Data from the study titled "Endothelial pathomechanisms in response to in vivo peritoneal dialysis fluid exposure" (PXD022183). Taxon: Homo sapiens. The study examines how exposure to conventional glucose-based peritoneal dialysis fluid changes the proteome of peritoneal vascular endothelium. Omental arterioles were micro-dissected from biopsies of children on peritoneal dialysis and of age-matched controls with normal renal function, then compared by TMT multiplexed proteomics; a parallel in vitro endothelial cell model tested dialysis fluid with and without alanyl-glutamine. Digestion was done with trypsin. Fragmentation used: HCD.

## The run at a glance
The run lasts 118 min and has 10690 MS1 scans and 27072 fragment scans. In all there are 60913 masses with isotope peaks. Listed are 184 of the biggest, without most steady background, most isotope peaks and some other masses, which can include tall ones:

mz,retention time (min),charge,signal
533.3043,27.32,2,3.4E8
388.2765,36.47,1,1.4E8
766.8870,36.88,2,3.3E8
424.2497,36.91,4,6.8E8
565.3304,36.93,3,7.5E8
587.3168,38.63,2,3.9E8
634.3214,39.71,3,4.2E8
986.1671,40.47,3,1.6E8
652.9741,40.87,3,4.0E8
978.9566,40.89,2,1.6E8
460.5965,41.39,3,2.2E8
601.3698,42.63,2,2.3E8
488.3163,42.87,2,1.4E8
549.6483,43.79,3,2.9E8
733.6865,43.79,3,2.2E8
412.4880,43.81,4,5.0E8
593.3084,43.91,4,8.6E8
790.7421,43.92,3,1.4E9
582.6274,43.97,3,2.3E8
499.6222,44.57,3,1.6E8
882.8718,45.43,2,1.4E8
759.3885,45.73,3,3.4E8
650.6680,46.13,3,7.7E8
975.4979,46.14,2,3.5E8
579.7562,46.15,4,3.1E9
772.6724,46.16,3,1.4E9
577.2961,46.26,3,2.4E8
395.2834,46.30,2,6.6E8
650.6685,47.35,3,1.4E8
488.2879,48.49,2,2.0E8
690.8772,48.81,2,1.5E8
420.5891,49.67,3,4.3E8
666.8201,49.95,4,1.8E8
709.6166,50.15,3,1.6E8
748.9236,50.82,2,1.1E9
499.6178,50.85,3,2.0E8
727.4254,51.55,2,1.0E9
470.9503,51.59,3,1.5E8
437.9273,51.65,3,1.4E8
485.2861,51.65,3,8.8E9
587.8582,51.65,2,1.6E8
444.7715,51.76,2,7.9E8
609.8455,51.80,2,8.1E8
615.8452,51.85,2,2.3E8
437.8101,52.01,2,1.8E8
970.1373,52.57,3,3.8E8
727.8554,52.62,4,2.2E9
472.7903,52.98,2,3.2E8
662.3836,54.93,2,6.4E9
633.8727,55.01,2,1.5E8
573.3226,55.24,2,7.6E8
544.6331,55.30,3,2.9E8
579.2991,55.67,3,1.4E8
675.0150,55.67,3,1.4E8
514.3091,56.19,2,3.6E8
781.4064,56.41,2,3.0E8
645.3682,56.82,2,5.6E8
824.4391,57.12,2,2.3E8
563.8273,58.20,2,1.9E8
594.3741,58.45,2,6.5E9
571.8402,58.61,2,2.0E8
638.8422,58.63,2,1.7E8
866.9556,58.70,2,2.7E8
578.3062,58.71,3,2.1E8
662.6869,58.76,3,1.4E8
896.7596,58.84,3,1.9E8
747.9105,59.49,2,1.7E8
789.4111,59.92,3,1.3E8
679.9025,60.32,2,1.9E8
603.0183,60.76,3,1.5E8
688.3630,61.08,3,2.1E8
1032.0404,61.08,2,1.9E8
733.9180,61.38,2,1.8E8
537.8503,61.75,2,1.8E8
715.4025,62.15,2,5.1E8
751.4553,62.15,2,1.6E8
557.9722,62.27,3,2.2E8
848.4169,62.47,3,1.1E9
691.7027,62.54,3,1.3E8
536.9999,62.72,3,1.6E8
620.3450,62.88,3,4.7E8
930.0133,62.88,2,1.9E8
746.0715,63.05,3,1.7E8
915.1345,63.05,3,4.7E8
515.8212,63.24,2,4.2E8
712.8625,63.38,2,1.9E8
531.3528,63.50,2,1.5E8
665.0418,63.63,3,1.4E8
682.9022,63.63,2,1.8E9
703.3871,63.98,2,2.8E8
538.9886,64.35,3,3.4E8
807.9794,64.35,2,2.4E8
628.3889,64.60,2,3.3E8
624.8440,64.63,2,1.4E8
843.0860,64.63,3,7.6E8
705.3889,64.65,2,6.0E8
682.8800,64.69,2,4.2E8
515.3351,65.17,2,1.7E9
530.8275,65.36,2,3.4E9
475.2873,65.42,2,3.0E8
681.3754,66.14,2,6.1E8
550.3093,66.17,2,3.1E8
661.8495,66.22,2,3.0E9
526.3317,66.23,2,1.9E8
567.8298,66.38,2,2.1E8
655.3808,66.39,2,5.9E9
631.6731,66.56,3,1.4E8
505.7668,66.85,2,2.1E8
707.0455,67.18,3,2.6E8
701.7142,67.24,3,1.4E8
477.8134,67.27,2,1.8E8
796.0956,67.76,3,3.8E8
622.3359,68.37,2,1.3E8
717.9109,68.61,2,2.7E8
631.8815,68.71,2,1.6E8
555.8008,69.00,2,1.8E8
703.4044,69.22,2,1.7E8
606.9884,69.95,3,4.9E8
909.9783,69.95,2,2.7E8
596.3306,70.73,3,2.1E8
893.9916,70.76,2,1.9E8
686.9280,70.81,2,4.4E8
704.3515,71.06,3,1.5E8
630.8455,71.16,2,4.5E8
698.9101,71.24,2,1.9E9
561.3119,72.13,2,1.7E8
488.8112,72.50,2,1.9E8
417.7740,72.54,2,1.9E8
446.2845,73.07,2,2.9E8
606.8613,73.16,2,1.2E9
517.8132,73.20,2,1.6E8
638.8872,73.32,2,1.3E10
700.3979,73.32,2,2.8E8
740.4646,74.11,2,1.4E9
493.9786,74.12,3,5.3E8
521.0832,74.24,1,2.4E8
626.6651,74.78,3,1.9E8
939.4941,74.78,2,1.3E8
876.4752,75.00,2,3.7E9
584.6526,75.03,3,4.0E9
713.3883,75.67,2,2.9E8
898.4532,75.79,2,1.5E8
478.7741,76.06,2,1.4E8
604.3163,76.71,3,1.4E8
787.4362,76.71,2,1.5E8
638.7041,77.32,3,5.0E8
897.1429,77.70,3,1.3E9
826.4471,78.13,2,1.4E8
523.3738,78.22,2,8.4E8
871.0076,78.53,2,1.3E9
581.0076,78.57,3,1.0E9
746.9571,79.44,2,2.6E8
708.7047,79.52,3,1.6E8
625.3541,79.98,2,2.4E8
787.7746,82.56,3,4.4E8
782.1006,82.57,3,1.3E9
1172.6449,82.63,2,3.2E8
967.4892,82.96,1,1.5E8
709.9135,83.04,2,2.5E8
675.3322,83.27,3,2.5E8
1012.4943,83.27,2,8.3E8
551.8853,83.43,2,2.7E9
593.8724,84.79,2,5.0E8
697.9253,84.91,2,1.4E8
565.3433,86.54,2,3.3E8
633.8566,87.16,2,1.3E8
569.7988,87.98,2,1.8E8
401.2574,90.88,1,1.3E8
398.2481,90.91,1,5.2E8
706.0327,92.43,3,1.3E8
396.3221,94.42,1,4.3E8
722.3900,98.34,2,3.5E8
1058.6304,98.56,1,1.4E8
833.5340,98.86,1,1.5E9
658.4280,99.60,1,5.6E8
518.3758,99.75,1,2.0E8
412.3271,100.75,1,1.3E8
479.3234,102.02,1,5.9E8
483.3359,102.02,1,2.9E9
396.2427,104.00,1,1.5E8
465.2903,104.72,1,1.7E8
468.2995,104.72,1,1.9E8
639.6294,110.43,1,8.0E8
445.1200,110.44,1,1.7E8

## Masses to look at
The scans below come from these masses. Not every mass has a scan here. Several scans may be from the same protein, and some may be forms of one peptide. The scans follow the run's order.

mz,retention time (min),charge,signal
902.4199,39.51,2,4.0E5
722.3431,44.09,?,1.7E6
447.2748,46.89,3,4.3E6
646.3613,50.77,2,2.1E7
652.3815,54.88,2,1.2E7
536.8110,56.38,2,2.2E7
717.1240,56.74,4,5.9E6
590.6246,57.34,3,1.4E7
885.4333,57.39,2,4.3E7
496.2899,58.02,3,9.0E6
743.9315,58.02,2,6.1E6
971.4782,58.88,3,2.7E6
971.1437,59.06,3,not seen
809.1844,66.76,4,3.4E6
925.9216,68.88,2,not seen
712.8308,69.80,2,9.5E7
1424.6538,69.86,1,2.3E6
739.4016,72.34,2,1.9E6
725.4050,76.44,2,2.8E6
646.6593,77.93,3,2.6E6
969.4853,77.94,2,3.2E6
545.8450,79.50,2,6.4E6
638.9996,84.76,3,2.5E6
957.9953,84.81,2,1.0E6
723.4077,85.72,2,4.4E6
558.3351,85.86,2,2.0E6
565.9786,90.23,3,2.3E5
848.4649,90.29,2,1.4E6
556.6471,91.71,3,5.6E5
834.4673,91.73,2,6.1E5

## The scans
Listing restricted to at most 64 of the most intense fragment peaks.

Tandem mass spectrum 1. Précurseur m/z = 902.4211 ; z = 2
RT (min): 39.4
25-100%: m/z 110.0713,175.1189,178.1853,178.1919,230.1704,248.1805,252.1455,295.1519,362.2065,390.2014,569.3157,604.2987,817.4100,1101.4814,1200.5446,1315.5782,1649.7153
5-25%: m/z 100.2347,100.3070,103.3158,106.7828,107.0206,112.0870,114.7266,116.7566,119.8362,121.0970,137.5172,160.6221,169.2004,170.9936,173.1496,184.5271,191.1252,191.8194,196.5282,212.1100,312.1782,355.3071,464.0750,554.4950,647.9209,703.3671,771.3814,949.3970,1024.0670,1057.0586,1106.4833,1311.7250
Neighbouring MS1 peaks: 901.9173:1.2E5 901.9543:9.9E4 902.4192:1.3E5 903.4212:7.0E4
Matched peaks: 175.12 y1 +R | 312.18 y2 +H | 569.32 y5 +TGV | 1101.48 y9 | 1200.54 y10 +V | 1315.58 y11 +D | 390.20 b1 +[TMT6plex]-C[Carbamidomethyl] | 604.30 b3 +VD | 703.37 b4 +V | 817.41 b5 +N | 1106.48 b7 +EC[Carbamidomethyl] | 295.15 y2-NH3 | 362.21 a1 | 110.07 Imm-H | 112.09 Imm-R-NH3 | 230.17 intact tag
Plausible peptides:
1. [TMT6plex]-C[Carbamidomethyl]VDVNEC[Carbamidomethyl]ETGVHR | 99%
From: Fibulin-2 (FBLN2, P98095)

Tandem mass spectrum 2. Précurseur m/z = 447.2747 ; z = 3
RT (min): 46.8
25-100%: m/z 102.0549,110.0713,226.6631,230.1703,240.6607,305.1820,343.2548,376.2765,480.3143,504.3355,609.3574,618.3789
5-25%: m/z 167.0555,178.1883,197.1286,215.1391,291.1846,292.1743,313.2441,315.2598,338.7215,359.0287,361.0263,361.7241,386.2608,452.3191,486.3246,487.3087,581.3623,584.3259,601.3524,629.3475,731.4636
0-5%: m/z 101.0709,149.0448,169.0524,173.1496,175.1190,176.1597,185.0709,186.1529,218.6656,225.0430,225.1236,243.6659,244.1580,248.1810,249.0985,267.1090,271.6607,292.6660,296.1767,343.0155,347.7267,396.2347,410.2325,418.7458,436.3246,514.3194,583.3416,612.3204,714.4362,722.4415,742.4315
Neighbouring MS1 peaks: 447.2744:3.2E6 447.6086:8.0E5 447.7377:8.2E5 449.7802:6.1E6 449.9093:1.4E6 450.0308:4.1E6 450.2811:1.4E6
Matched peaks: 376.28 y1 +K[TMT6plex] | 504.34 y2 +Q | 618.38 y3 +N | 731.46 y4 +L | 343.25 b1 +[TMT6plex]-L | 480.31 b2 +H | 240.66 b2++ | 609.36 b3 +E | 305.18 b3++ | 722.44 b4 +L | 361.72 b4++ | 418.75 b5++ +N | 486.32 y2-H2O | 487.31 y2-NH3 | 244.16 y2-NH3++ | 601.35 y3-NH3 | 714.44 y4-NH3 | 296.18 b3-H2O++ | 410.23 b5-NH3++ | 315.26 a1 | 452.32 a2 | 581.36 a3 | 249.10 internal HE-H2O | 267.11 internal HE | 101.07 Imm-Q | 102.05 Imm-E | 110.07 Imm-H | 230.17 intact tag
Plausible peptides:
1. [TMT6plex]-LHELNQK[TMT6plex] | 99%
From: Spectrin alpha chain, non-erythrocytic 1 (SPTAN1, Q13813)

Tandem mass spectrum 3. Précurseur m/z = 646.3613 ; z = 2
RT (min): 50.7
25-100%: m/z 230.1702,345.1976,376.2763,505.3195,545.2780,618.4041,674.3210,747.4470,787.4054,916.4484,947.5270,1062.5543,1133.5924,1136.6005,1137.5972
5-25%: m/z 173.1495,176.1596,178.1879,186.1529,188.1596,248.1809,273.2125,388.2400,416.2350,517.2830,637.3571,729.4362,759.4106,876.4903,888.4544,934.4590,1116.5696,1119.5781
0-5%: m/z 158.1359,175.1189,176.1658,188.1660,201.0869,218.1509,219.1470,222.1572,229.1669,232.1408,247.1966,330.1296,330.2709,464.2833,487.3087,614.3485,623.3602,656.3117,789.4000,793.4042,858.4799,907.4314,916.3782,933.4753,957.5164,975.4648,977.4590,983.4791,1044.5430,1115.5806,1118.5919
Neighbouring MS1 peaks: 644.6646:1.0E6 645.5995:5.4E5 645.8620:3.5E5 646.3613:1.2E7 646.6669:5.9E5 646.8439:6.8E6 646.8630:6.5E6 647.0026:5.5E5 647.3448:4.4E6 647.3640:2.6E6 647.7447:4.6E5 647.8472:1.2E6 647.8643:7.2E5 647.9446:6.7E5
Matched peaks: 376.28 y1 +K[TMT6plex] | 505.32 y2 +E | 618.40 y3 +L | 747.45 y4 +E | 876.49 y5 +E | 947.53 y6 +A | 345.20 b1 +[TMT6plex]-D | 416.24 b2 +A | 545.28 b3 +E | 674.32 b4 +E | 787.41 b5 +L | 916.45 b6 +E | 487.31 y2-H2O | 729.44 y4-H2O | 858.48 y5-H2O | 656.31 b4-H2O | 388.24 a2 | 517.28 a3 | 759.41 a5 | 888.45 a6 | 637.36 parent-H2O++ | 201.09 internal AE | 330.13 internal AEE | 230.17 intact tag
Plausible peptides:
1. [TMT6plex]-DAEELEK[TMT6plex] | 99%
From: Spectrin alpha chain, non-erythrocytic 1 (SPTAN1, Q13813)

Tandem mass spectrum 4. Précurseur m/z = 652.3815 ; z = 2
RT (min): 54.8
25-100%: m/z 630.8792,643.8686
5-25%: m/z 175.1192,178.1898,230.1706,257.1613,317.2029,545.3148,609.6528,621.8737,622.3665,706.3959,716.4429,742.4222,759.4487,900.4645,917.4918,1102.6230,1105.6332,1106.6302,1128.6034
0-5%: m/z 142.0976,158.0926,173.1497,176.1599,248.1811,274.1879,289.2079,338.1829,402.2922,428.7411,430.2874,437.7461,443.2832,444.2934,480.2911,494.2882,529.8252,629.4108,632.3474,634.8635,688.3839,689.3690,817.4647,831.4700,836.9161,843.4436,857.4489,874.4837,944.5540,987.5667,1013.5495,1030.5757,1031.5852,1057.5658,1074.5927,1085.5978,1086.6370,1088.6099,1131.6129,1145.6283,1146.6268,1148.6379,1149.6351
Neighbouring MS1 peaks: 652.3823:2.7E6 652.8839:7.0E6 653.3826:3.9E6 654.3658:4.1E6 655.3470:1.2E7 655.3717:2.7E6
Matched peaks: 175.12 y1 +R | 274.19 y2 +V | 430.29 y3 +R | 759.45 y6 +SEL | 987.57 y8 +DL | 494.29 y8++ | 317.20 b1 +[TMT6plex]-S | 545.31 b3 +DL | 632.35 b4 +S | 1030.58 b7 +ELR | 158.09 y1-NH3 | 257.16 y2-NH3 | 742.42 y6-NH3 | 1013.55 b7-NH3 | 289.21 a1 | 643.87 parent-NH3++ | 230.17 intact tag
Plausible peptides:
1. [TMT6plex]-SDLSELRVR | 75%
From: Rho guanine nucleotide exchange factor 17 (ARHGEF17, Q96PE2), if the peptide is right

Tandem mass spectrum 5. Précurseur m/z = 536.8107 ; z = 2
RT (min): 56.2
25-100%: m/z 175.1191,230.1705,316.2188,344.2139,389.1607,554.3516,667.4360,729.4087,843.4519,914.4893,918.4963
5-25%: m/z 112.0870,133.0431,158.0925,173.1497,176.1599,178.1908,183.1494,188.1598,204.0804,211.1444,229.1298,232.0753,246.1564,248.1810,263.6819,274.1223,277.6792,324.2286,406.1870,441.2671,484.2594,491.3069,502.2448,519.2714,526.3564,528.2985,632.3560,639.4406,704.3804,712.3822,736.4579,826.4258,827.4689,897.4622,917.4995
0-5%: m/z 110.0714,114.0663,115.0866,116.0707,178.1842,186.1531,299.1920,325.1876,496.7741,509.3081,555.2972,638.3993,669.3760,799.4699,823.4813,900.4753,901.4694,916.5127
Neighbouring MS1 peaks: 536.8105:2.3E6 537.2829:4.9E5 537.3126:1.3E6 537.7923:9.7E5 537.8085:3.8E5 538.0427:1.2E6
Matched peaks: 175.12 y1 +R | 246.16 y2 +A | 406.19 y3 +C[Carbamidomethyl] | 519.27 y4 +I | 632.36 y5 +L | 729.41 y6 +P | 344.21 b1 +[TMT6plex]-N | 441.27 b2 +P | 554.35 b3 +L | 667.44 b4 +I | 827.47 b5 +C[Carbamidomethyl] | 158.09 y1-NH3 | 229.13 y2-NH3 | 389.16 y3-NH3 | 502.24 y4-NH3 | 712.38 y6-NH3 | 316.22 a1 | 526.36 a3 | 639.44 a4 | 799.47 a5 | 528.30 parent-NH3++ | 183.15 internal PL-CO | 204.08 internal C[Carbamidomethyl]A-CO | 211.14 internal PL | 232.08 internal C[Carbamidomethyl]A | 274.12 internal IC[Carbamidomethyl] | 324.23 internal PLI | 484.26 internal PLIC[Carbamidomethyl] | 555.30 internal PLIC[Carbamidomethyl]A | 112.09 Imm-R-NH3 | 133.04 Imm-C(cam) | 230.17 intact tag
Plausible peptides:
1. [TMT6plex]-NPLIC[Carbamidomethyl]AR | 99%
From: Fibulin-2 (FBLN2, P98095)

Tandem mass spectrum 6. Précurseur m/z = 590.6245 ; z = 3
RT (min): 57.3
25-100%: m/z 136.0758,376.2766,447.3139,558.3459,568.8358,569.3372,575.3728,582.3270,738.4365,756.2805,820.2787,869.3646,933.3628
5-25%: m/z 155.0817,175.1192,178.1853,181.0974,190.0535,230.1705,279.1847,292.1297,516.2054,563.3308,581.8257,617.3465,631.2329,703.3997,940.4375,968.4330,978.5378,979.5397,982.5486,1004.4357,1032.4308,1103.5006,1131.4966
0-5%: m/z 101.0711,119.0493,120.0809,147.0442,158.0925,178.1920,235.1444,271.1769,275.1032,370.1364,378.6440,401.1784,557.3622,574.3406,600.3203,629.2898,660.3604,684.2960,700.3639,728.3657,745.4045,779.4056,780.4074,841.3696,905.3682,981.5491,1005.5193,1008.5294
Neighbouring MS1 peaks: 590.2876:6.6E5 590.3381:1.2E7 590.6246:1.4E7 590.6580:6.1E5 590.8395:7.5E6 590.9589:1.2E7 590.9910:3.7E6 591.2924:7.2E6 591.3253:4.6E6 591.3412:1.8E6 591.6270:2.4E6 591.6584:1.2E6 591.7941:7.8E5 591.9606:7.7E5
Matched peaks: 376.28 y1 +K[TMT6plex] | 447.31 y2 +A | 575.37 y3 +Q | 738.44 y4 +Y | 190.05 b1 +[Acetyl]-M[Oxidation] | 820.28 b6 | 933.36 b7 +L | 1032.43 b8 +V | 557.36 y3-H2O | 558.35 y3-NH3 | 756.28 b6-CH4SO | 869.36 b7-CH4SO | 968.43 b8-CH4SO | 1131.50 b9-CH4SO | 905.37 a7 | 1004.44 a8 | 292.13 internal YQ | 401.18 internal DRE | 516.21 internal DDRE | 101.07 Imm-Q | 136.08 Imm-Y | 230.17 intact tag
Plausible peptides:
1. [Acetyl]-M[Oxidation]DDREDLVYQAK[TMT6plex] | 99%
From: 14-3-3 protein epsilon (YWHAE, P62258)

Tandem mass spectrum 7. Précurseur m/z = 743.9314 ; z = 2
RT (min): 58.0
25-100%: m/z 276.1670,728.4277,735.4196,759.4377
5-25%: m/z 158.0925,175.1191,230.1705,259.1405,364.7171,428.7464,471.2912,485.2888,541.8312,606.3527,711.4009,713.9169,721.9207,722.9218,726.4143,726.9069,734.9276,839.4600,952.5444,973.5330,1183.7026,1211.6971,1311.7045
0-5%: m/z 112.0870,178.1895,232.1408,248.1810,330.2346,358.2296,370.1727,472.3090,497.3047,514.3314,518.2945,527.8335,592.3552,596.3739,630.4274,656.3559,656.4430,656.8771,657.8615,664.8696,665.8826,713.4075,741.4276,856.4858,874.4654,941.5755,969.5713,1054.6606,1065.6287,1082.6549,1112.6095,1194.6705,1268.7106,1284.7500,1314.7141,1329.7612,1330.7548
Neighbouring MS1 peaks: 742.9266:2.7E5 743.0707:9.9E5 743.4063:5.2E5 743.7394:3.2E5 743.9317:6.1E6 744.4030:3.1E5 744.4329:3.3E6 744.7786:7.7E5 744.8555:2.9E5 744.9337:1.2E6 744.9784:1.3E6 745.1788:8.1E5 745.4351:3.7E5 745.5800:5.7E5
Matched peaks: 175.12 y1 +R | 276.17 y2 +T | 518.29 y4 +LE | 759.44 y6 +QI | 874.47 y7 +D | 973.53 y8 +V | 358.23 b1 +[TMT6plex]-Q | 514.33 b2 +R | 728.43 b4 +VD | 856.49 b5 +Q | 428.75 b5++ | 969.57 b6 +I | 485.29 b6++ | 1082.65 b7 +L | 541.83 b7++ | 1211.70 b8 +E | 606.35 b8++ | 656.88 b9++ +T | 158.09 y1-NH3 | 259.14 y2-NH3 | 741.43 y6-H2O | 1112.61 y9-NH3 | 497.30 b2-NH3 | 596.37 b3-NH3 | 711.40 b4-NH3 | 839.46 b5-NH3 | 952.54 b6-NH3 | 1065.63 b7-NH3 | 1194.67 b8-NH3 | 330.23 a1 | 941.58 a6 | 1054.66 a7 | 1183.70 a8 | 734.93 parent-H2O++ | 735.42 parent-NH3++ | 112.09 Imm-R-NH3 | 230.17 intact tag
Plausible peptides:
1. [TMT6plex]-QRVDQILETR | 99%
From: Integrin alpha-7 (ITGA7, Q13683)

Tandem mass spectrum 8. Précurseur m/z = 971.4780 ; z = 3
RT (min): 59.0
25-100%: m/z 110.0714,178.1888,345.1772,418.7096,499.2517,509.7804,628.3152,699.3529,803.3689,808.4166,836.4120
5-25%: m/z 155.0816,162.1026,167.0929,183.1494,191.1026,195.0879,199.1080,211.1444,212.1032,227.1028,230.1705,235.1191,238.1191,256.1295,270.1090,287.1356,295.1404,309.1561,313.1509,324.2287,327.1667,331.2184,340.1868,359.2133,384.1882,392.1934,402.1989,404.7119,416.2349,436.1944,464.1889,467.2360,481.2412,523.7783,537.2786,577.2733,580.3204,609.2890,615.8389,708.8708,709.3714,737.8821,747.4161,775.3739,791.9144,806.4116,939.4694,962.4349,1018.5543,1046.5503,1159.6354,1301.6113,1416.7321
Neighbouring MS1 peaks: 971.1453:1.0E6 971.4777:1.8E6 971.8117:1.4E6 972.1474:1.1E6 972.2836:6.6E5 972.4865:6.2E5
Matched peaks: 191.10 y2 +TA | 345.18 y4 +PG | 402.20 y5 +G | 499.25 y6 +P | 962.43 y11 | 1301.61 y14 +PEL | 359.21 b1 +[TMT6plex]-E | 416.23 b2 +G | 628.32 b4 +PD | 699.35 b5 +A | 836.41 b6 +H | 418.71 b6++ | 467.24 b7++ +P | 1046.55 b8 +I | 523.78 b8++ | 1159.64 b9 +L | 580.32 b9++ | 615.84 b10++ +A | 1416.73 b12 +AD | 708.87 b12++ | 327.17 y4-H2O | 384.19 y5-H2O | 481.24 y6-H2O | 331.22 a1 | 808.42 a6 | 1018.55 a8 | 155.08 internal GP | 167.09 internal GH-CO | 183.15 internal PI-CO | 195.09 internal GH | 199.11 internal PE-CO | 211.14 internal PI | 212.10 internal GPG | 227.10 internal PE | 235.12 internal HP | 238.12 internal PGT-H2O | 256.13 internal PGT | 270.11 internal GPD | 309.16 internal PGPG | 313.15 internal GPGT | 324.23 internal PIL | 340.19 internal PEL | 609.29 internal PELGPD | 110.07 Imm-H | 230.17 intact tag | 709.37 b12++ isotope
Plausible peptides:
1. [TMT6plex]-EGPDAHPILAADGHPELGPDGHPGPGTA with an M+1 precursor | 99%
From: Integrin alpha-7 (ITGA7, Q13683)

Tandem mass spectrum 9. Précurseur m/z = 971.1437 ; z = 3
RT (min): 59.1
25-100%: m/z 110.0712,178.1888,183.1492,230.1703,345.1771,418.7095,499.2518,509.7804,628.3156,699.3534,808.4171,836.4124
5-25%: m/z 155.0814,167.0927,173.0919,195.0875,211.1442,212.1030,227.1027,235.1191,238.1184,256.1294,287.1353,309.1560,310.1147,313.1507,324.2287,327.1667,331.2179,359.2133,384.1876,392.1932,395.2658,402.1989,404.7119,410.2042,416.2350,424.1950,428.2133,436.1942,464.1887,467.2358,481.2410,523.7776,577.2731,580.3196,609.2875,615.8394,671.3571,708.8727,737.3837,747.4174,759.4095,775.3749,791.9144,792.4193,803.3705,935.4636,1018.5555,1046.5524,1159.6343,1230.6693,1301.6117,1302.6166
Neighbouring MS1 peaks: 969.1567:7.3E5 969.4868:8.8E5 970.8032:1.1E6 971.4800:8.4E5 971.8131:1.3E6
Matched peaks: 345.18 y4 | 402.20 y5 +G | 499.25 y6 +P | 1301.61 y14 | 359.21 b1 +[TMT6plex]-E | 416.24 b2 +G | 628.32 b4 +PD | 699.35 b5 +A | 836.41 b6 +H | 418.71 b6++ | 467.24 b7++ +P | 1046.55 b8 +I | 523.78 b8++ | 1159.63 b9 +L | 580.32 b9++ | 1230.67 b10 +A | 615.84 b10++ | 708.87 b12++ +AD | 737.38 b13++ +G | 173.09 y2-H2O | 327.17 y4-H2O | 384.19 y5-H2O | 481.24 y6-H2O | 331.22 a1 | 671.36 a5 | 808.42 a6 | 1018.56 a8 | 155.08 internal GP | 167.09 internal GH-CO | 183.15 internal PI-CO | 195.09 internal GH | 211.14 internal PI | 212.10 internal GPG | 227.10 internal PE | 235.12 internal HP | 238.12 internal PGT-H2O | 256.13 internal PGT | 309.16 internal PGPG | 310.11 internal DGH | 313.15 internal GPGT | 324.23 internal PIL | 395.27 internal PILA | 410.20 internal PGPGT | 609.29 internal PELGPD | 110.07 Imm-H | 230.17 intact tag | 1302.62 y14 isotope
Plausible peptides:
1. [TMT6plex]-EGPDAHPILAADGHPELGPDGHPGPGTA | 99%
From: Integrin alpha-7 (ITGA7, Q13683)

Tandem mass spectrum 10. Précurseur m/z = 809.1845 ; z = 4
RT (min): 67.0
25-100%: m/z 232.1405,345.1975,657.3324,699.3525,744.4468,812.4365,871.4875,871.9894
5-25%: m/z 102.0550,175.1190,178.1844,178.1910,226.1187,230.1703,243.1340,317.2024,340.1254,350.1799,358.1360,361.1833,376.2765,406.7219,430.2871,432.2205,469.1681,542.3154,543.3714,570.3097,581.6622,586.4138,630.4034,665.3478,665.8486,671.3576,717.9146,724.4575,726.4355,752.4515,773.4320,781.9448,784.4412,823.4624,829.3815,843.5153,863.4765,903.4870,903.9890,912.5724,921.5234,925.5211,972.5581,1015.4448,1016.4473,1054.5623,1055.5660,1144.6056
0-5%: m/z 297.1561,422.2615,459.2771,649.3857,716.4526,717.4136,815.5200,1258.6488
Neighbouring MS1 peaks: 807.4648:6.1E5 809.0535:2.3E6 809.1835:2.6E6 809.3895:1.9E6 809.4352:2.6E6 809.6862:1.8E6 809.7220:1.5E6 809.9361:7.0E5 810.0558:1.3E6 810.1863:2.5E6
Matched peaks: 376.28 y1 +K[TMT6plex] | 586.41 y3 +PL | 815.52 y5 +TQ | 912.57 y6 +P | 717.41 y10++ | 570.31 y12+++ +M[Oxidation]Q | 903.49 y13++ +P | 317.20 b1 +[TMT6plex]-S | 430.29 b2 +L | 543.37 b3 +L | 630.40 b4 +S | 744.45 b5 +N | 843.52 b6 +V | 972.56 b7 +E | 1144.61 b9 +GD | 1258.65 b10 +N | 871.49 y13-CH4SO++ | 726.44 b5-H2O | 716.45 a5 | 358.14 internal GDNA | 102.06 Imm-E | 230.17 intact tag | 871.99 y13-CH4SO++ isotope
Plausible peptides:
1. [TMT6plex]-SLLSNVEGDNAVPM[Oxidation]QHNNRPTQPLK[TMT6plex] | 99%
From: Carbonic anhydrase 1 (CA1, P00915)
Looks chimeric with: [TMT6plex]-DPQELLEGGNQGEGDPQAEGR [z=3] - 175.12 y1 | 232.14 y2 | 361.18 y3 | 432.22 y4 | 657.33 y6 | 699.35 b4 | 812.44 b5 | 829.38 y8 | 925.52 b6 | 1015.44 y10 | 1054.56 b7

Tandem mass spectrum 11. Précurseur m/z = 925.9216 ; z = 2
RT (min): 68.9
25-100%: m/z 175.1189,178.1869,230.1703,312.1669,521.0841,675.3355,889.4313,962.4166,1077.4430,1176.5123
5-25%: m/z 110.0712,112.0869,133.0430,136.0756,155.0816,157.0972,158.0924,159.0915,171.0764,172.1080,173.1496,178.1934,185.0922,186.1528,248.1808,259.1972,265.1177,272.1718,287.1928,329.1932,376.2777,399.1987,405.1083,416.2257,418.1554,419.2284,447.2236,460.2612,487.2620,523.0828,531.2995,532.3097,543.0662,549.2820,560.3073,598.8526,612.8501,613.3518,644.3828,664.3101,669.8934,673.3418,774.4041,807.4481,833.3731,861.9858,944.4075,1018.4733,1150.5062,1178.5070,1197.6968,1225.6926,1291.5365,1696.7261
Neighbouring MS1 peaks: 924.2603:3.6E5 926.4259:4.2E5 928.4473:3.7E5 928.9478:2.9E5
Matched peaks: 175.12 y1 +R | 329.19 y3 +PG | 416.23 y4 +S | 487.26 y5 +A | 673.34 y6 +W | 833.37 y7 +C[Carbamidomethyl] | 962.42 y8 +E | 1077.44 y9 +N[Deamidated] | 1176.51 y10 +V | 1291.54 y11 +D | 287.19 b1 +[TMT6plex]-G | 447.22 b2 +C[Carbamidomethyl] | 560.31 b3 +I | 675.34 b4 +D | 774.40 b5 +V | 889.43 b6 +N[Deamidated] | 1018.47 b7 +E | 1178.51 b8 +C[Carbamidomethyl] | 158.09 y1-NH3 | 312.17 y3-NH3 | 399.20 y4-NH3 | 944.41 y8-H2O | 259.20 a1 | 419.23 a2 | 532.31 a3 | 1150.51 a8 | 155.08 internal PG | 157.10 internal SP-CO | 185.09 internal SP | 405.11 internal N[Deamidated]EC[Carbamidomethyl] | 418.16 internal C[Carbamidomethyl]WA | 112.09 Imm-R-NH3 | 133.04 Imm-C(cam) | 159.09 Imm-W | 230.17 intact tag
Plausible peptides:
1. [TMT6plex]-GC[Carbamidomethyl]IDVN[Deamidated]EC[Carbamidomethyl]WASPGR | 99%
From: Fibulin-2 (FBLN2, P98095)

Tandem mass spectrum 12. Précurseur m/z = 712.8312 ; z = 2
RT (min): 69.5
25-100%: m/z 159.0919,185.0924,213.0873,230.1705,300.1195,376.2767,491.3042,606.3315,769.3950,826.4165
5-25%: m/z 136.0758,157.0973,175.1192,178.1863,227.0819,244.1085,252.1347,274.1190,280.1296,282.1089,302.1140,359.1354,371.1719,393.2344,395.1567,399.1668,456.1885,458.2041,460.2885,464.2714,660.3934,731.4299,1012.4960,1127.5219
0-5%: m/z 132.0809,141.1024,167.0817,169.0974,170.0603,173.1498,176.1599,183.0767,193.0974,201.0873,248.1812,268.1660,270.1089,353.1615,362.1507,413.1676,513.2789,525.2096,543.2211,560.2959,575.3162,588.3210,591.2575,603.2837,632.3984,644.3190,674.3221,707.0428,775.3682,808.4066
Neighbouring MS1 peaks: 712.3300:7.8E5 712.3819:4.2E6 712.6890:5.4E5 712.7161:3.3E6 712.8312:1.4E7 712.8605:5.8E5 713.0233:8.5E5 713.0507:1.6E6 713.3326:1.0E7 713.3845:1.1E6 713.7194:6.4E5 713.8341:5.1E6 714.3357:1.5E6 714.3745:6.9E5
Matched peaks: 376.28 y1 +K[TMT6plex] | 491.30 y2 +D | 606.33 y3 +D | 769.40 y4 +Y | 826.42 y5 +G | 1012.50 y6 +W | 1127.52 y7 +D | 201.09 b2 +[Acetyl]-AS | 413.17 b4 +PD | 588.32 y3-H2O | 808.41 y5-H2O | 183.08 b2-H2O | 280.13 b3-H2O | 395.16 b4-H2O | 157.10 internal SP-CO | 167.08 internal SP-H2O | 185.09 internal SP | 213.09 internal PD | 244.11 internal WG | 274.12 internal DW-CO | 282.11 internal SPD-H2O | 300.12 internal SPD | 302.11 internal DW | 359.14 internal DWG | 399.17 internal PDW | 456.19 internal PDWG | 136.08 Imm-Y | 159.09 Imm-W | 230.17 intact tag
Plausible peptides:
1. [Acetyl]-ASPDWGYDDK[TMT6plex] | 99%
From: Carbonic anhydrase 1 (CA1, P00915)

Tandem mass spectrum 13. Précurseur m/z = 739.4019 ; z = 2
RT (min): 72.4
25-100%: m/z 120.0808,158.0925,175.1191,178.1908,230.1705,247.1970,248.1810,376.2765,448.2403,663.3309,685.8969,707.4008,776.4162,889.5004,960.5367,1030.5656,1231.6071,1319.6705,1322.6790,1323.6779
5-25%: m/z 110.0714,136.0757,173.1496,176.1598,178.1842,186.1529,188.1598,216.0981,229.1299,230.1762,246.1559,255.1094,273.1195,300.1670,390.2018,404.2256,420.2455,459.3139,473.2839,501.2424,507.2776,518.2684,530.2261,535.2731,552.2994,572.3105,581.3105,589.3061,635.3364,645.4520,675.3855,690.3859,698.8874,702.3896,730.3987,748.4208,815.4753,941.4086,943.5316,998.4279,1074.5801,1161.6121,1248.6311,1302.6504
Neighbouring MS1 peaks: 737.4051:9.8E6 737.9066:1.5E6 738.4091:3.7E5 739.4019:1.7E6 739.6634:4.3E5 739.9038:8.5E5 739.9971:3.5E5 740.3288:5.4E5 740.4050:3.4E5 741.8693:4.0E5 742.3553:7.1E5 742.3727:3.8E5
Matched peaks: 175.12 y1 +R | 246.16 y2 +A | 404.23 y4 +SA | 518.27 y5 +N | 589.31 y6 +A | 702.39 y7 +L | 815.48 y8 +L | 943.53 y9 +Q | 1030.57 y10 +S | 448.24 b1 +[TMT6plex]-W[Dioxidation] | 535.27 b2 +S | 663.33 b3 +Q | 776.42 b4 +L | 889.50 b5 +L | 960.54 b6 +A | 1074.58 b7 +N | 1161.61 b8 +S | 158.09 y1-NH3 | 229.13 y2-NH3 | 300.17 y3-NH3 | 501.24 y5-NH3 | 420.25 a1 | 507.28 a2 | 635.34 a3 | 748.42 a4 | 730.40 parent-H2O++ | 216.10 internal SQ | 255.11 internal ANS-H2O | 273.12 internal ANS | 230.17 intact tag
Plausible peptides:
1. [TMT6plex]-W[Dioxidation]SQLLANSAAR | 90%
From: Spectrin alpha chain, non-erythrocytic 1 (SPTAN1, Q13813)

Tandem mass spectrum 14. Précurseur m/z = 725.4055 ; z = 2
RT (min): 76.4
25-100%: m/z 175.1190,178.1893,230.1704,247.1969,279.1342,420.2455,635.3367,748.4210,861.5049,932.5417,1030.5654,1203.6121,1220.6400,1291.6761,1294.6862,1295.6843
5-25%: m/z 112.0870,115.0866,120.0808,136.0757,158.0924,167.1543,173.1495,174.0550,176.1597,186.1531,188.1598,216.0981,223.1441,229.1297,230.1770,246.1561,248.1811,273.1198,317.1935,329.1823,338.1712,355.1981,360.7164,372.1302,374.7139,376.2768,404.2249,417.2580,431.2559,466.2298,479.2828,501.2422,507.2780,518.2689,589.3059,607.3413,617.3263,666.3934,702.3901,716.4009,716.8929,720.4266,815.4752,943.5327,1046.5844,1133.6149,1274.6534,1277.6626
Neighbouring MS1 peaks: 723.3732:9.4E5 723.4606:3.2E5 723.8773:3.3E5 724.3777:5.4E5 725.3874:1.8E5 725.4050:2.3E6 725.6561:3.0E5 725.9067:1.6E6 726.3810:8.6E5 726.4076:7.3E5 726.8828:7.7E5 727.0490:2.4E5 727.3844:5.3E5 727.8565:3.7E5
Compared with scan 13, this peptide measures about 27.99 Da lighter. Recurring here: scan 13's y2, y4, y5, y6, y7, y8, y9 and y10. Moved by the same mass: that scan's b1 to 420.25, b2 to 507.28, b3 to 635.34, b4 to 748.42, b5 to 861.50.
Matched peaks: 175.12 y1 +R | 246.16 y2 +A | 317.19 y3 +A | 404.22 y4 +S | 518.27 y5 +N | 589.31 y6 +A | 702.39 y7 +L | 815.48 y8 +L | 943.53 y9 +Q | 1030.57 y10 +S | 420.25 b1 +[TMT6plex]-W[Trp->Kynurenin] | 507.28 b2 +S | 635.34 b3 +Q | 748.42 b4 +L | 861.50 b5 +L | 932.54 b6 +A | 1046.58 b7 +N | 1133.61 b8 +S | 158.09 y1-NH3 | 229.13 y2-NH3 | 501.24 y5-NH3 | 617.33 b3-H2O | 479.28 a2 | 607.34 a3 | 720.43 a4 | 716.40 parent-H2O++ | 716.89 parent-NH3++ | 216.10 internal SQ | 273.12 internal ANS | 329.18 internal SQL | 112.09 Imm-R-NH3 | 230.17 intact tag
Plausible peptides:
1. [TMT6plex]-W[Trp->Kynurenin]SQLLANSAAR | 90%
From: Spectrin alpha chain, non-erythrocytic 1 (SPTAN1, Q13813)

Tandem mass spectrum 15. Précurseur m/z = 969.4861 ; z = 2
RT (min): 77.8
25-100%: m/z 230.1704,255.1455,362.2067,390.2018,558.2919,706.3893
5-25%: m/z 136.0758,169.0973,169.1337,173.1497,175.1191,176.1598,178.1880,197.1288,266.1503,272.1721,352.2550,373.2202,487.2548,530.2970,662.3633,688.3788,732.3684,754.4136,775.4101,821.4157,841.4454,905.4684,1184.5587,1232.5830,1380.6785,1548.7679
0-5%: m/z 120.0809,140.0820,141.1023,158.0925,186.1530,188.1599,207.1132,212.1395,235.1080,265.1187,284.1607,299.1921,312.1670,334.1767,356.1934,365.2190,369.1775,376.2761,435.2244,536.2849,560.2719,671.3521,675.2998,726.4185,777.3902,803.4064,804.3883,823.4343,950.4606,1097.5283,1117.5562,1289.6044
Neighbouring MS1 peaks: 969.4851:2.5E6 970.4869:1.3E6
Matched peaks: 175.12 y1 +R | 272.17 y2 +P | 373.22 y3 +T | 536.28 y4 +Y | 706.39 y6 +GI | 821.42 y7 +N[Deamidated] | 950.46 y8 +E | 1097.53 y9 +F | 1184.56 y10 +S | 1380.68 y12 +PV | 1548.77 y14 +PA | 390.20 b1 +[TMT6plex]-C[Carbamidomethyl] | 487.25 b2 +P | 558.29 b3 +A | 754.41 b5 +PV | 841.45 b6 +S | 1117.56 b8 +FE | 1232.58 b9 +N[Deamidated] | 1289.60 b10 +G | 158.09 y1-NH3 | 255.15 y2-NH3 | 356.19 y3-NH3 | 688.38 y6-H2O | 803.41 y7-H2O | 804.39 y7-NH3 | 823.43 b6-H2O | 362.21 a1 | 530.30 a3 | 726.42 a5 | 141.10 internal PA-CO | 169.10 internal PA | 169.13 internal PV-CO | 197.13 internal PV | 207.11 internal SF-CO | 235.11 internal SF | 265.12 internal YT | 266.15 internal PAP | 284.16 internal PVS | 334.18 internal VSF | 365.22 internal PAPV | 435.22 internal GIYT | 560.27 internal PVSFE | 675.30 internal PVSFEN[Deamidated] | 120.08 Imm-F | 136.08 Imm-Y | 230.17 intact tag
Plausible peptides:
1. [TMT6plex]-C[Carbamidomethyl]PAPVSFEN[Deamidated]GIYTPR | 99%
From: Complement C2 (C2, P06681)

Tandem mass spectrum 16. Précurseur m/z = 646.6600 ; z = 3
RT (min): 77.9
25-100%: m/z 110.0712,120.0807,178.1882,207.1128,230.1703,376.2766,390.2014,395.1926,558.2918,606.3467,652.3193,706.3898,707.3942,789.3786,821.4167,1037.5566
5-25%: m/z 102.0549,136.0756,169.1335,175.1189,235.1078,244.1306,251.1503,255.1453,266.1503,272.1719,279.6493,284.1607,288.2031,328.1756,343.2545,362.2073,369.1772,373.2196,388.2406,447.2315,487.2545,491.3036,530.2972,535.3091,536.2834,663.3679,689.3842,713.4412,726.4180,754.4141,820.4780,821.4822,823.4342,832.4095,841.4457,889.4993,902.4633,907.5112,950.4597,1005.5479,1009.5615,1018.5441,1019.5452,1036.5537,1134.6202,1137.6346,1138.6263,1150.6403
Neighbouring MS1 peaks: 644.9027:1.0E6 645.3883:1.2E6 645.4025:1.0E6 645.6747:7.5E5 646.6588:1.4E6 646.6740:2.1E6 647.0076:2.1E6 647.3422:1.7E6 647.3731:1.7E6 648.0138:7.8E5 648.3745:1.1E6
The same neutral mass as scan 15, at another charge and at about the same time. Recurring here: that scan's b6, y1, y2, y3, y4, y6, y7 and y8.
Matched peaks: 175.12 y1 +R | 272.17 y2 +P | 373.22 y3 +T | 536.28 y4 +Y | 706.39 y6 +GI | 821.42 y7 +N[Deamidated] | 950.46 y8 +E | 390.20 b1 +[TMT6plex]-C[Carbamidomethyl] | 487.25 b2 +P | 558.29 b3 +A | 754.41 b5 +PV | 841.45 b6 +S | 255.15 y2-NH3 | 823.43 b6-H2O | 362.21 a1 | 530.30 a3 | 726.42 a5 | 266.15 internal PAP | 284.16 internal PVS | 102.05 Imm-E | 120.08 Imm-F | 136.08 Imm-Y | 230.17 intact tag
Plausible peptides:
1. [TMT6plex]-C[Carbamidomethyl]PAPVSFEN[Deamidated]GIYTPR | 99%
From: Complement C2 (C2, P06681)

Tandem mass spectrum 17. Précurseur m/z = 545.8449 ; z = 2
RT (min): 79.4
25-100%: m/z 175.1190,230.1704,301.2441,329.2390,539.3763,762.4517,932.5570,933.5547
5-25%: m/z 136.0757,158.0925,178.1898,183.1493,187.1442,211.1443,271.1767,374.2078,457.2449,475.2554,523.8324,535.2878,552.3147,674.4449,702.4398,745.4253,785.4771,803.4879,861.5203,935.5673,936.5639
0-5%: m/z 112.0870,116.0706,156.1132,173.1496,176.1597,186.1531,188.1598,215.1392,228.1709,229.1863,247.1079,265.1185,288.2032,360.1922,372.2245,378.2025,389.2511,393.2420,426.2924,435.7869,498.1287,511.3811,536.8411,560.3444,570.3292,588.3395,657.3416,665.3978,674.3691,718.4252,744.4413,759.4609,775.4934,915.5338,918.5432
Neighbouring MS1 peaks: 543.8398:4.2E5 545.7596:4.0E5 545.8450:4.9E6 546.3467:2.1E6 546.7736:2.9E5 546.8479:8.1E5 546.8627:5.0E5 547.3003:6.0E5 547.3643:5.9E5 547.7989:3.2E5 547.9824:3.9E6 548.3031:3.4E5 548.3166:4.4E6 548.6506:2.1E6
Matched peaks: 175.12 y1 +R | 288.20 y2 +L | 389.25 y3 +T | 552.31 y4 +Y | 665.40 y5 +L | 762.45 y6 +P | 329.24 b1 +[TMT6plex]-V | 426.29 b2 +P | 539.38 b3 +L | 702.44 b4 +Y | 803.49 b5 +T | 158.09 y1-NH3 | 271.18 y2-NH3 | 372.22 y3-NH3 | 535.29 y4-NH3 | 744.44 y6-H2O | 745.43 y6-NH3 | 785.48 b5-H2O | 301.24 a1 | 511.38 a3 | 674.44 a4 | 775.49 a5 | 536.84 parent-H2O++ | 183.15 internal PL-CO | 187.14 internal TL-CO | 211.14 internal PL | 215.14 internal TL | 247.11 internal YT-H2O | 265.12 internal YT | 360.19 internal LYT-H2O | 374.21 internal PLY | 378.20 internal LYT | 475.26 internal PLYT | 588.34 internal PLYTL | 112.09 Imm-R-NH3 | 136.08 Imm-Y | 230.17 intact tag
Plausible peptides:
1. [TMT6plex]-VPLYTLR | 99%
From: U8 snoRNA-decapping enzyme (NUDT16, Q96DE0)

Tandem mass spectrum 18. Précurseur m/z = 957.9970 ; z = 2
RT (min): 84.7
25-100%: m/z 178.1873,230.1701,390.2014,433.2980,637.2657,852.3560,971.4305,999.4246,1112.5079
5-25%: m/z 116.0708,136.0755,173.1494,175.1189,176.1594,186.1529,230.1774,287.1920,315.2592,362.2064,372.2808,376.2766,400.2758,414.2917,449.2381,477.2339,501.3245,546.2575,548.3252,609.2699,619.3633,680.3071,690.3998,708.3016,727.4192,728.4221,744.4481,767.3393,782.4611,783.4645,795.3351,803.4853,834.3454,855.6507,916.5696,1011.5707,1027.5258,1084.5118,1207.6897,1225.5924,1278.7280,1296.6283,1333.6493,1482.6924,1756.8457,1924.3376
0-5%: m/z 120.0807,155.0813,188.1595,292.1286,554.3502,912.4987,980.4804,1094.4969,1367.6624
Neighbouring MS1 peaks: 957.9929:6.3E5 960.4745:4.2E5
Matched peaks: 376.28 y1 +K[TMT6plex] | 433.30 y2 +G | 548.33 y3 +D | 619.36 y4 +A | 690.40 y5 +A | 803.49 y6 +L | 916.57 y7 +L | 1207.69 y10 +SGF | 1278.73 y11 +A | 390.20 b1 +[TMT6plex]-C[Carbamidomethyl] | 477.23 b2 +S | 637.27 b3 +C[Carbamidomethyl] | 708.30 b4 +A | 795.34 b5 +S | 852.36 b6 +G | 999.42 b7 +F | 1112.51 b8 +L | 1225.59 b9 +L | 1296.63 b10 +A | 1367.66 b11 +A | 1482.69 b12 +D | 834.35 b6-H2O | 1094.50 b8-H2O | 362.21 a1 | 449.24 a2 | 609.27 a3 | 680.31 a4 | 767.34 a5 | 971.43 a7 | 1084.51 a8 | 292.13 internal SGF | 120.08 Imm-F | 230.17 intact tag
Plausible peptides:
1. [TMT6plex]-C[Carbamidomethyl]SC[Carbamidomethyl]ASGFLLAADGK[TMT6plex] | 99%
From: Fibulin-2 (FBLN2, P98095)

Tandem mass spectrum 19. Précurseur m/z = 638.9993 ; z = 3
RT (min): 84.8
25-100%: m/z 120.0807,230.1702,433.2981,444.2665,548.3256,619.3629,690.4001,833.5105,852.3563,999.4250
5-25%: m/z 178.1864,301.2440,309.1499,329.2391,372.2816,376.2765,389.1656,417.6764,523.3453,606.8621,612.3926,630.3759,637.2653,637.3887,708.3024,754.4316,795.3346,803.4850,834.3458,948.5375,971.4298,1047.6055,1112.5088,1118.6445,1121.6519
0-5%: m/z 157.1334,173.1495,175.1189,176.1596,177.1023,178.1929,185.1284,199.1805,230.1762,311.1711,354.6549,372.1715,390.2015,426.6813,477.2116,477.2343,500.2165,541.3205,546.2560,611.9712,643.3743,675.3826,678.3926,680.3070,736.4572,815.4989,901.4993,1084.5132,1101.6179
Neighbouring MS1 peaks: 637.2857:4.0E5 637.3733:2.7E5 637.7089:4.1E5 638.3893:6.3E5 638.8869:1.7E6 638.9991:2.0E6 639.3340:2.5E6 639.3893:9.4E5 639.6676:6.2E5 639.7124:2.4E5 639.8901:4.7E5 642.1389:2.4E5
The same neutral mass as scan 18, at another charge and at about the same time. Recurring here: scan 18's b7, b8, y1, y2, y3, y4, y5 and y6.
Matched peaks: 376.28 y1 +K[TMT6plex] | 433.30 y2 +G | 548.33 y3 +D | 619.36 y4 +A | 690.40 y5 +A | 803.49 y6 +L | 390.20 b1 +[TMT6plex]-C[Carbamidomethyl] | 477.23 b2 +S | 637.27 b3 +C[Carbamidomethyl] | 708.30 b4 +A | 795.33 b5 +S | 852.36 b6 +G | 999.43 b7 +F | 1112.51 b8 +L | 834.35 b6-H2O | 680.31 a4 | 971.43 a7 | 1084.51 a8 | 157.13 internal LA-CO | 185.13 internal LA | 120.08 Imm-F | 230.17 intact tag
Plausible peptides:
1. [TMT6plex]-C[Carbamidomethyl]SC[Carbamidomethyl]ASGFLLAADGK[TMT6plex] | 99%
From: Fibulin-2 (FBLN2, P98095)

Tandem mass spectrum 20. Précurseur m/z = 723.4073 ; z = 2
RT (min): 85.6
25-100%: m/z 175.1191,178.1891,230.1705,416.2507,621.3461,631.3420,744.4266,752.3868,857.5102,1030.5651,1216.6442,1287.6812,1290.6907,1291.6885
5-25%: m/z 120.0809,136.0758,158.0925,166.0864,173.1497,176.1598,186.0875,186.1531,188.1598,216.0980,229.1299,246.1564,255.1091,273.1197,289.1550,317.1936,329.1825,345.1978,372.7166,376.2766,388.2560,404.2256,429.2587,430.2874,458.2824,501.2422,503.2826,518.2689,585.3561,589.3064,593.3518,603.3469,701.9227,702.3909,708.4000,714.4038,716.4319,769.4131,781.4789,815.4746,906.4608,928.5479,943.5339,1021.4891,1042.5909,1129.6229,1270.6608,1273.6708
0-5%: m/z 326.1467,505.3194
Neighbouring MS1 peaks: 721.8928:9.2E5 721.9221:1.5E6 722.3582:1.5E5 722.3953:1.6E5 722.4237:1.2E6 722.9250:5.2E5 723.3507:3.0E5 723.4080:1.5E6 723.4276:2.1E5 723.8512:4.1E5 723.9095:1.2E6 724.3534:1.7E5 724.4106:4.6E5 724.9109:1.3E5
Compared with scan 14, the neutral mass is about 4.00 Da lighter. The peaks in common include scan 14's y3, y4, y5, y6, y7, y8, y9 and y10. Moved by the same mass: that scan's b1 to 416.25, b2 to 503.28, b3 to 631.34, b4 to 744.43, b5 to 857.51.
Matched peaks: 175.12 y1 +R | 246.16 y2 +A | 317.19 y3 +A | 404.23 y4 +S | 518.27 y5 +N | 589.31 y6 +A | 702.39 y7 +L | 815.47 y8 +L | 943.53 y9 +Q | 1030.57 y10 +S | 416.25 b1 +[TMT6plex]-W | 503.28 b2 +S | 631.34 b3 +Q | 744.43 b4 +L | 857.51 b5 +L | 928.55 b6 +A | 1042.59 b7 +N | 1129.62 b8 +S | 158.09 y1-NH3 | 229.13 y2-NH3 | 501.24 y5-NH3 | 388.26 a1 | 603.35 a3 | 716.43 a4 | 714.40 parent-H2O++ | 186.09 internal AN | 216.10 internal SQ | 255.11 internal ANS-H2O | 273.12 internal ANS | 329.18 internal SQL | 230.17 intact tag
Plausible peptides:
1. [TMT6plex]-WSQLLANSAAR | 99%
From: Spectrin alpha chain, non-erythrocytic 1 (SPTAN1, Q13813)

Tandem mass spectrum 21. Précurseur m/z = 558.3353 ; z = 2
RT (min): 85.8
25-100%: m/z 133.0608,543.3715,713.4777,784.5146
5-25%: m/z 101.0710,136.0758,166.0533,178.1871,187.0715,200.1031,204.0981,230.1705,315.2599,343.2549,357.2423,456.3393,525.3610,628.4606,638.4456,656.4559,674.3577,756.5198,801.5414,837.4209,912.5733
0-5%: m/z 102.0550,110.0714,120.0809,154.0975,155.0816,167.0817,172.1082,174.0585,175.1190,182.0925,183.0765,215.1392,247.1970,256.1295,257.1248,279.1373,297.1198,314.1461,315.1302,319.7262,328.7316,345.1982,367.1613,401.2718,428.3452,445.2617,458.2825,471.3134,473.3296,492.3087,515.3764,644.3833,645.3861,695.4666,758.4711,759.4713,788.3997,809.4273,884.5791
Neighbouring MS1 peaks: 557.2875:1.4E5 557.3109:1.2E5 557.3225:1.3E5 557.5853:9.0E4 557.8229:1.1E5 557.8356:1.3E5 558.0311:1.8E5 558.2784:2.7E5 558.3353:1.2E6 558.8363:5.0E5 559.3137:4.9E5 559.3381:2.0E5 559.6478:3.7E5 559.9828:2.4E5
Matched peaks: 133.06 y1 +N | 204.10 y2 +A | 343.25 b1 +[TMT6plex]-L | 456.34 b2 +L | 543.37 b3 +S | 656.46 b4 +L | 713.48 b5 +G | 784.51 b6 +A | 912.57 b7 +Q | 187.07 y2-NH3 | 314.15 y3-H2O | 315.13 y3-NH3 | 525.36 b3-H2O | 638.45 b4-H2O | 695.47 b5-H2O | 315.26 a1 | 428.35 a2 | 515.38 a3 | 628.46 a4 | 756.52 a6 | 884.58 a7 | 172.11 internal AQ-CO | 200.10 internal AQ | 257.12 internal GAQ | 101.07 Imm-Q | 230.17 intact tag
Plausible peptides:
1. [TMT6plex]-LLSLGAQAN | 99%
From: ARF GTPase-activating protein GIT1 (GIT1, Q9Y2X7) (or a close relative)

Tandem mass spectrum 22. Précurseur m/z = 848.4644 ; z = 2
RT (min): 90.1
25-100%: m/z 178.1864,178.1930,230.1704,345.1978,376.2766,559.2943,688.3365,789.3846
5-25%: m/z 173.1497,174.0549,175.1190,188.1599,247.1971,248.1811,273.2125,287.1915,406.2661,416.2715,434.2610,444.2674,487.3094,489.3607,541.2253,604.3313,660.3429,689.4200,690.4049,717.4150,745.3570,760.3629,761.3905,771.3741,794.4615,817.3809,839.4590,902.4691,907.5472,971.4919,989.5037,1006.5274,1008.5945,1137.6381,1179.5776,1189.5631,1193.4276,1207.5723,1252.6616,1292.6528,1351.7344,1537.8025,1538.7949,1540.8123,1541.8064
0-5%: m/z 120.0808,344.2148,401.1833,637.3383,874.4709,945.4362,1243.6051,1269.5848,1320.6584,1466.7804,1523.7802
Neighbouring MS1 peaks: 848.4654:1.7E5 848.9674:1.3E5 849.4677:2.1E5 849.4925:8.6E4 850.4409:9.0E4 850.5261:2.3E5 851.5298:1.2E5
Matched peaks: 376.28 y1 +K[TMT6plex] | 489.36 y2 +I | 794.46 y4 +SW[Dioxidation] | 907.55 y5 +I | 1008.59 y6 +T | 1137.64 y7 +E | 1252.66 y8 +D | 1351.73 y9 +V | 345.20 b1 +[TMT6plex]-D | 444.27 b2 +V | 559.29 b3 +D | 688.34 b4 +E | 789.38 b5 +T | 902.47 b6 +I | 989.50 b7 +S | 1207.57 b8 +W[Dioxidation] | 1320.66 b9 +I | 689.42 y3-H2O | 690.40 y3-NH3 | 771.37 b5-H2O | 971.49 b7-H2O | 1189.56 b8-H2O | 416.27 a2 | 660.34 a4 | 761.39 a5 | 874.47 a6 | 1179.58 a8 | 1292.65 a9 | 839.46 parent-H2O++ | 230.17 intact tag
Plausible peptides:
1. [TMT6plex]-DVDETISW[Dioxidation]IK[TMT6plex] | 90%
From: Spectrin alpha chain, non-erythrocytic 1 (SPTAN1, Q13813)

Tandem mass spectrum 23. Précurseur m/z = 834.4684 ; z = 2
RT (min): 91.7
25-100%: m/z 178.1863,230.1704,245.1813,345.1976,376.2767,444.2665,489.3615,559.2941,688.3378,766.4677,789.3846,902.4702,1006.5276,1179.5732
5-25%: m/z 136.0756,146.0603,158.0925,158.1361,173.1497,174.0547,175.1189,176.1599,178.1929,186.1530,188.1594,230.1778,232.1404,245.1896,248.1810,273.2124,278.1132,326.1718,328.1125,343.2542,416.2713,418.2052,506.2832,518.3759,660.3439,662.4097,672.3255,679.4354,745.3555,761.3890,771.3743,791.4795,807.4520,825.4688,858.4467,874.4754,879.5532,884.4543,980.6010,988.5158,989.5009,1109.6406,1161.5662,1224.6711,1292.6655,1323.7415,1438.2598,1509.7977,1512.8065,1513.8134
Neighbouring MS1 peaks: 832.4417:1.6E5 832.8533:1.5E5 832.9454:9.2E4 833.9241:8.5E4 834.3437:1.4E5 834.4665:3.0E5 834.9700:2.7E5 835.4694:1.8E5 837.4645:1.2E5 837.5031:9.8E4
Relative to scan 22, the neutral mass is about 27.99 Da lighter. Recurring here: scan 22's b2, b3, b4, b5, b6, b7, y1 and y2. Shifted by that mass: scan 22's b8 to 1179.57, b9 to 1292.67, y4 to 766.47, y5 to 879.55, y6 to 980.60.
Matched peaks: 376.28 y1 +K[TMT6plex] | 489.36 y2 +I | 679.44 y3 +W[Trp->Kynurenin] | 766.47 y4 +S | 879.55 y5 +I | 980.60 y6 +T | 1109.64 y7 +E | 1224.67 y8 +D | 1323.74 y9 +V | 345.20 b1 +[TMT6plex]-D | 444.27 b2 +V | 559.29 b3 +D | 688.34 b4 +E | 789.38 b5 +T | 902.47 b6 +I | 989.50 b7 +S | 1179.57 b8 +W[Trp->Kynurenin] | 1292.67 b9 +I | 662.41 y3-NH3 | 771.37 b5-H2O | 884.45 b6-H2O | 1161.57 b8-H2O | 416.27 a2 | 660.34 a4 | 761.39 a5 | 874.48 a6 | 825.47 parent-H2O++ | 278.11 internal SW[Trp->Kynurenin] | 230.17 intact tag
Plausible peptides:
1. [TMT6plex]-DVDETISW[Trp->Kynurenin]IK[TMT6plex] | 90%
From: Spectrin alpha chain, non-erythrocytic 1 (SPTAN1, Q13813)

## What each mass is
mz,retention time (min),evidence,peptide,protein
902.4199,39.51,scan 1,[TMT6plex]-C[Carbamidomethyl]VDVNEC[Carbamidomethyl]ETGVHR,FBLN2
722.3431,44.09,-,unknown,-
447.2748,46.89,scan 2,[TMT6plex]-LHELNQK[TMT6plex],SPTAN1
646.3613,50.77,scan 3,[TMT6plex]-DAEELEK[TMT6plex],SPTAN1
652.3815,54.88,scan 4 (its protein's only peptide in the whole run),[TMT6plex]-SDLSELRVR (uncertain),"ARHGEF17, if the peptide is right (rests on one peptide)"
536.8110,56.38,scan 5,[TMT6plex]-NPLIC[Carbamidomethyl]AR,FBLN2
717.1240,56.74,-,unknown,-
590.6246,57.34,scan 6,[Acetyl]-M[Oxidation]DDREDLVYQAK[TMT6plex],YWHAE
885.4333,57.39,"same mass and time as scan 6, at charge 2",[Acetyl]-M[Oxidation]DDREDLVYQAK[TMT6plex],YWHAE
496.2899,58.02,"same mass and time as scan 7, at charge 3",[TMT6plex]-QRVDQILETR,ITGA7
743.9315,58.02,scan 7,[TMT6plex]-QRVDQILETR,ITGA7
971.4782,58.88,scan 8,[TMT6plex]-EGPDAHPILAADGHPELGPDGHPGPGTA with an M+1 precursor,ITGA7
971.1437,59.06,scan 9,[TMT6plex]-EGPDAHPILAADGHPELGPDGHPGPGTA,ITGA7
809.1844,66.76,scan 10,[TMT6plex]-SLLSNVEGDNAVPM[Oxidation]QHNNRPTQPLK[TMT6plex],CA1
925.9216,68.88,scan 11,[TMT6plex]-GC[Carbamidomethyl]IDVN[Deamidated]EC[Carbamidomethyl]WASPGR,FBLN2
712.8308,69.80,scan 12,[Acetyl]-ASPDWGYDDK[TMT6plex],CA1
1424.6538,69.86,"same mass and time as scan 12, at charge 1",[Acetyl]-ASPDWGYDDK[TMT6plex],CA1
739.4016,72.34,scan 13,[TMT6plex]-W[Dioxidation]SQLLANSAAR,SPTAN1
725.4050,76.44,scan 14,[TMT6plex]-W[Trp->Kynurenin]SQLLANSAAR,SPTAN1
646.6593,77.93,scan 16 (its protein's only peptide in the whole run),[TMT6plex]-C[Carbamidomethyl]PAPVSFEN[Deamidated]GIYTPR,C2 (rests on one peptide)
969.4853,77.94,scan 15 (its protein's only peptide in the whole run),[TMT6plex]-C[Carbamidomethyl]PAPVSFEN[Deamidated]GIYTPR,C2 (rests on one peptide)
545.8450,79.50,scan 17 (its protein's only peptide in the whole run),[TMT6plex]-VPLYTLR,NUDT16 (rests on one peptide)
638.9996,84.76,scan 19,[TMT6plex]-C[Carbamidomethyl]SC[Carbamidomethyl]ASGFLLAADGK[TMT6plex],FBLN2
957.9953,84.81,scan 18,[TMT6plex]-C[Carbamidomethyl]SC[Carbamidomethyl]ASGFLLAADGK[TMT6plex],FBLN2
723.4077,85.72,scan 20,[TMT6plex]-WSQLLANSAAR,SPTAN1
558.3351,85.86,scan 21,[TMT6plex]-LLSLGAQAN,GIT1 (or a close relative)
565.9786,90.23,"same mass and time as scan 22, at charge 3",[TMT6plex]-DVDETISW[Dioxidation]IK[TMT6plex],SPTAN1
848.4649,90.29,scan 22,[TMT6plex]-DVDETISW[Dioxidation]IK[TMT6plex],SPTAN1
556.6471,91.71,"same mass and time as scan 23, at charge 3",[TMT6plex]-DVDETISW[Trp->Kynurenin]IK[TMT6plex],SPTAN1
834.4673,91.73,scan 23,[TMT6plex]-DVDETISW[Trp->Kynurenin]IK[TMT6plex],SPTAN1

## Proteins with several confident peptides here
- Scans 1, 5, 11, 18 and 19: 4 peptides of Fibulin-2 (FBLN2, P98095). These scans cover residues 839-845, 856-868, 898-911 and 926-939 of its 1184 residues.
- Scans 2, 3, 13, 14, 20, 22 and 23: 4 peptides of Spectrin alpha chain, non-erythrocytic 1 (SPTAN1, Q13813). These scans cover residues 52-58, 263-272, 865-871 and 2065-2075 of its 2472 residues.
- Scans 7, 8 and 9: 2 peptides of Integrin alpha-7 (ITGA7, Q13683). These scans cover residues 148-157 and 1154-1181 of its 1181 residues.
- Scans 10 and 12: 2 peptides of Carbonic anhydrase 1 (CA1, P00915). These scans cover residues 2-11 and 229-253 of its 261 residues.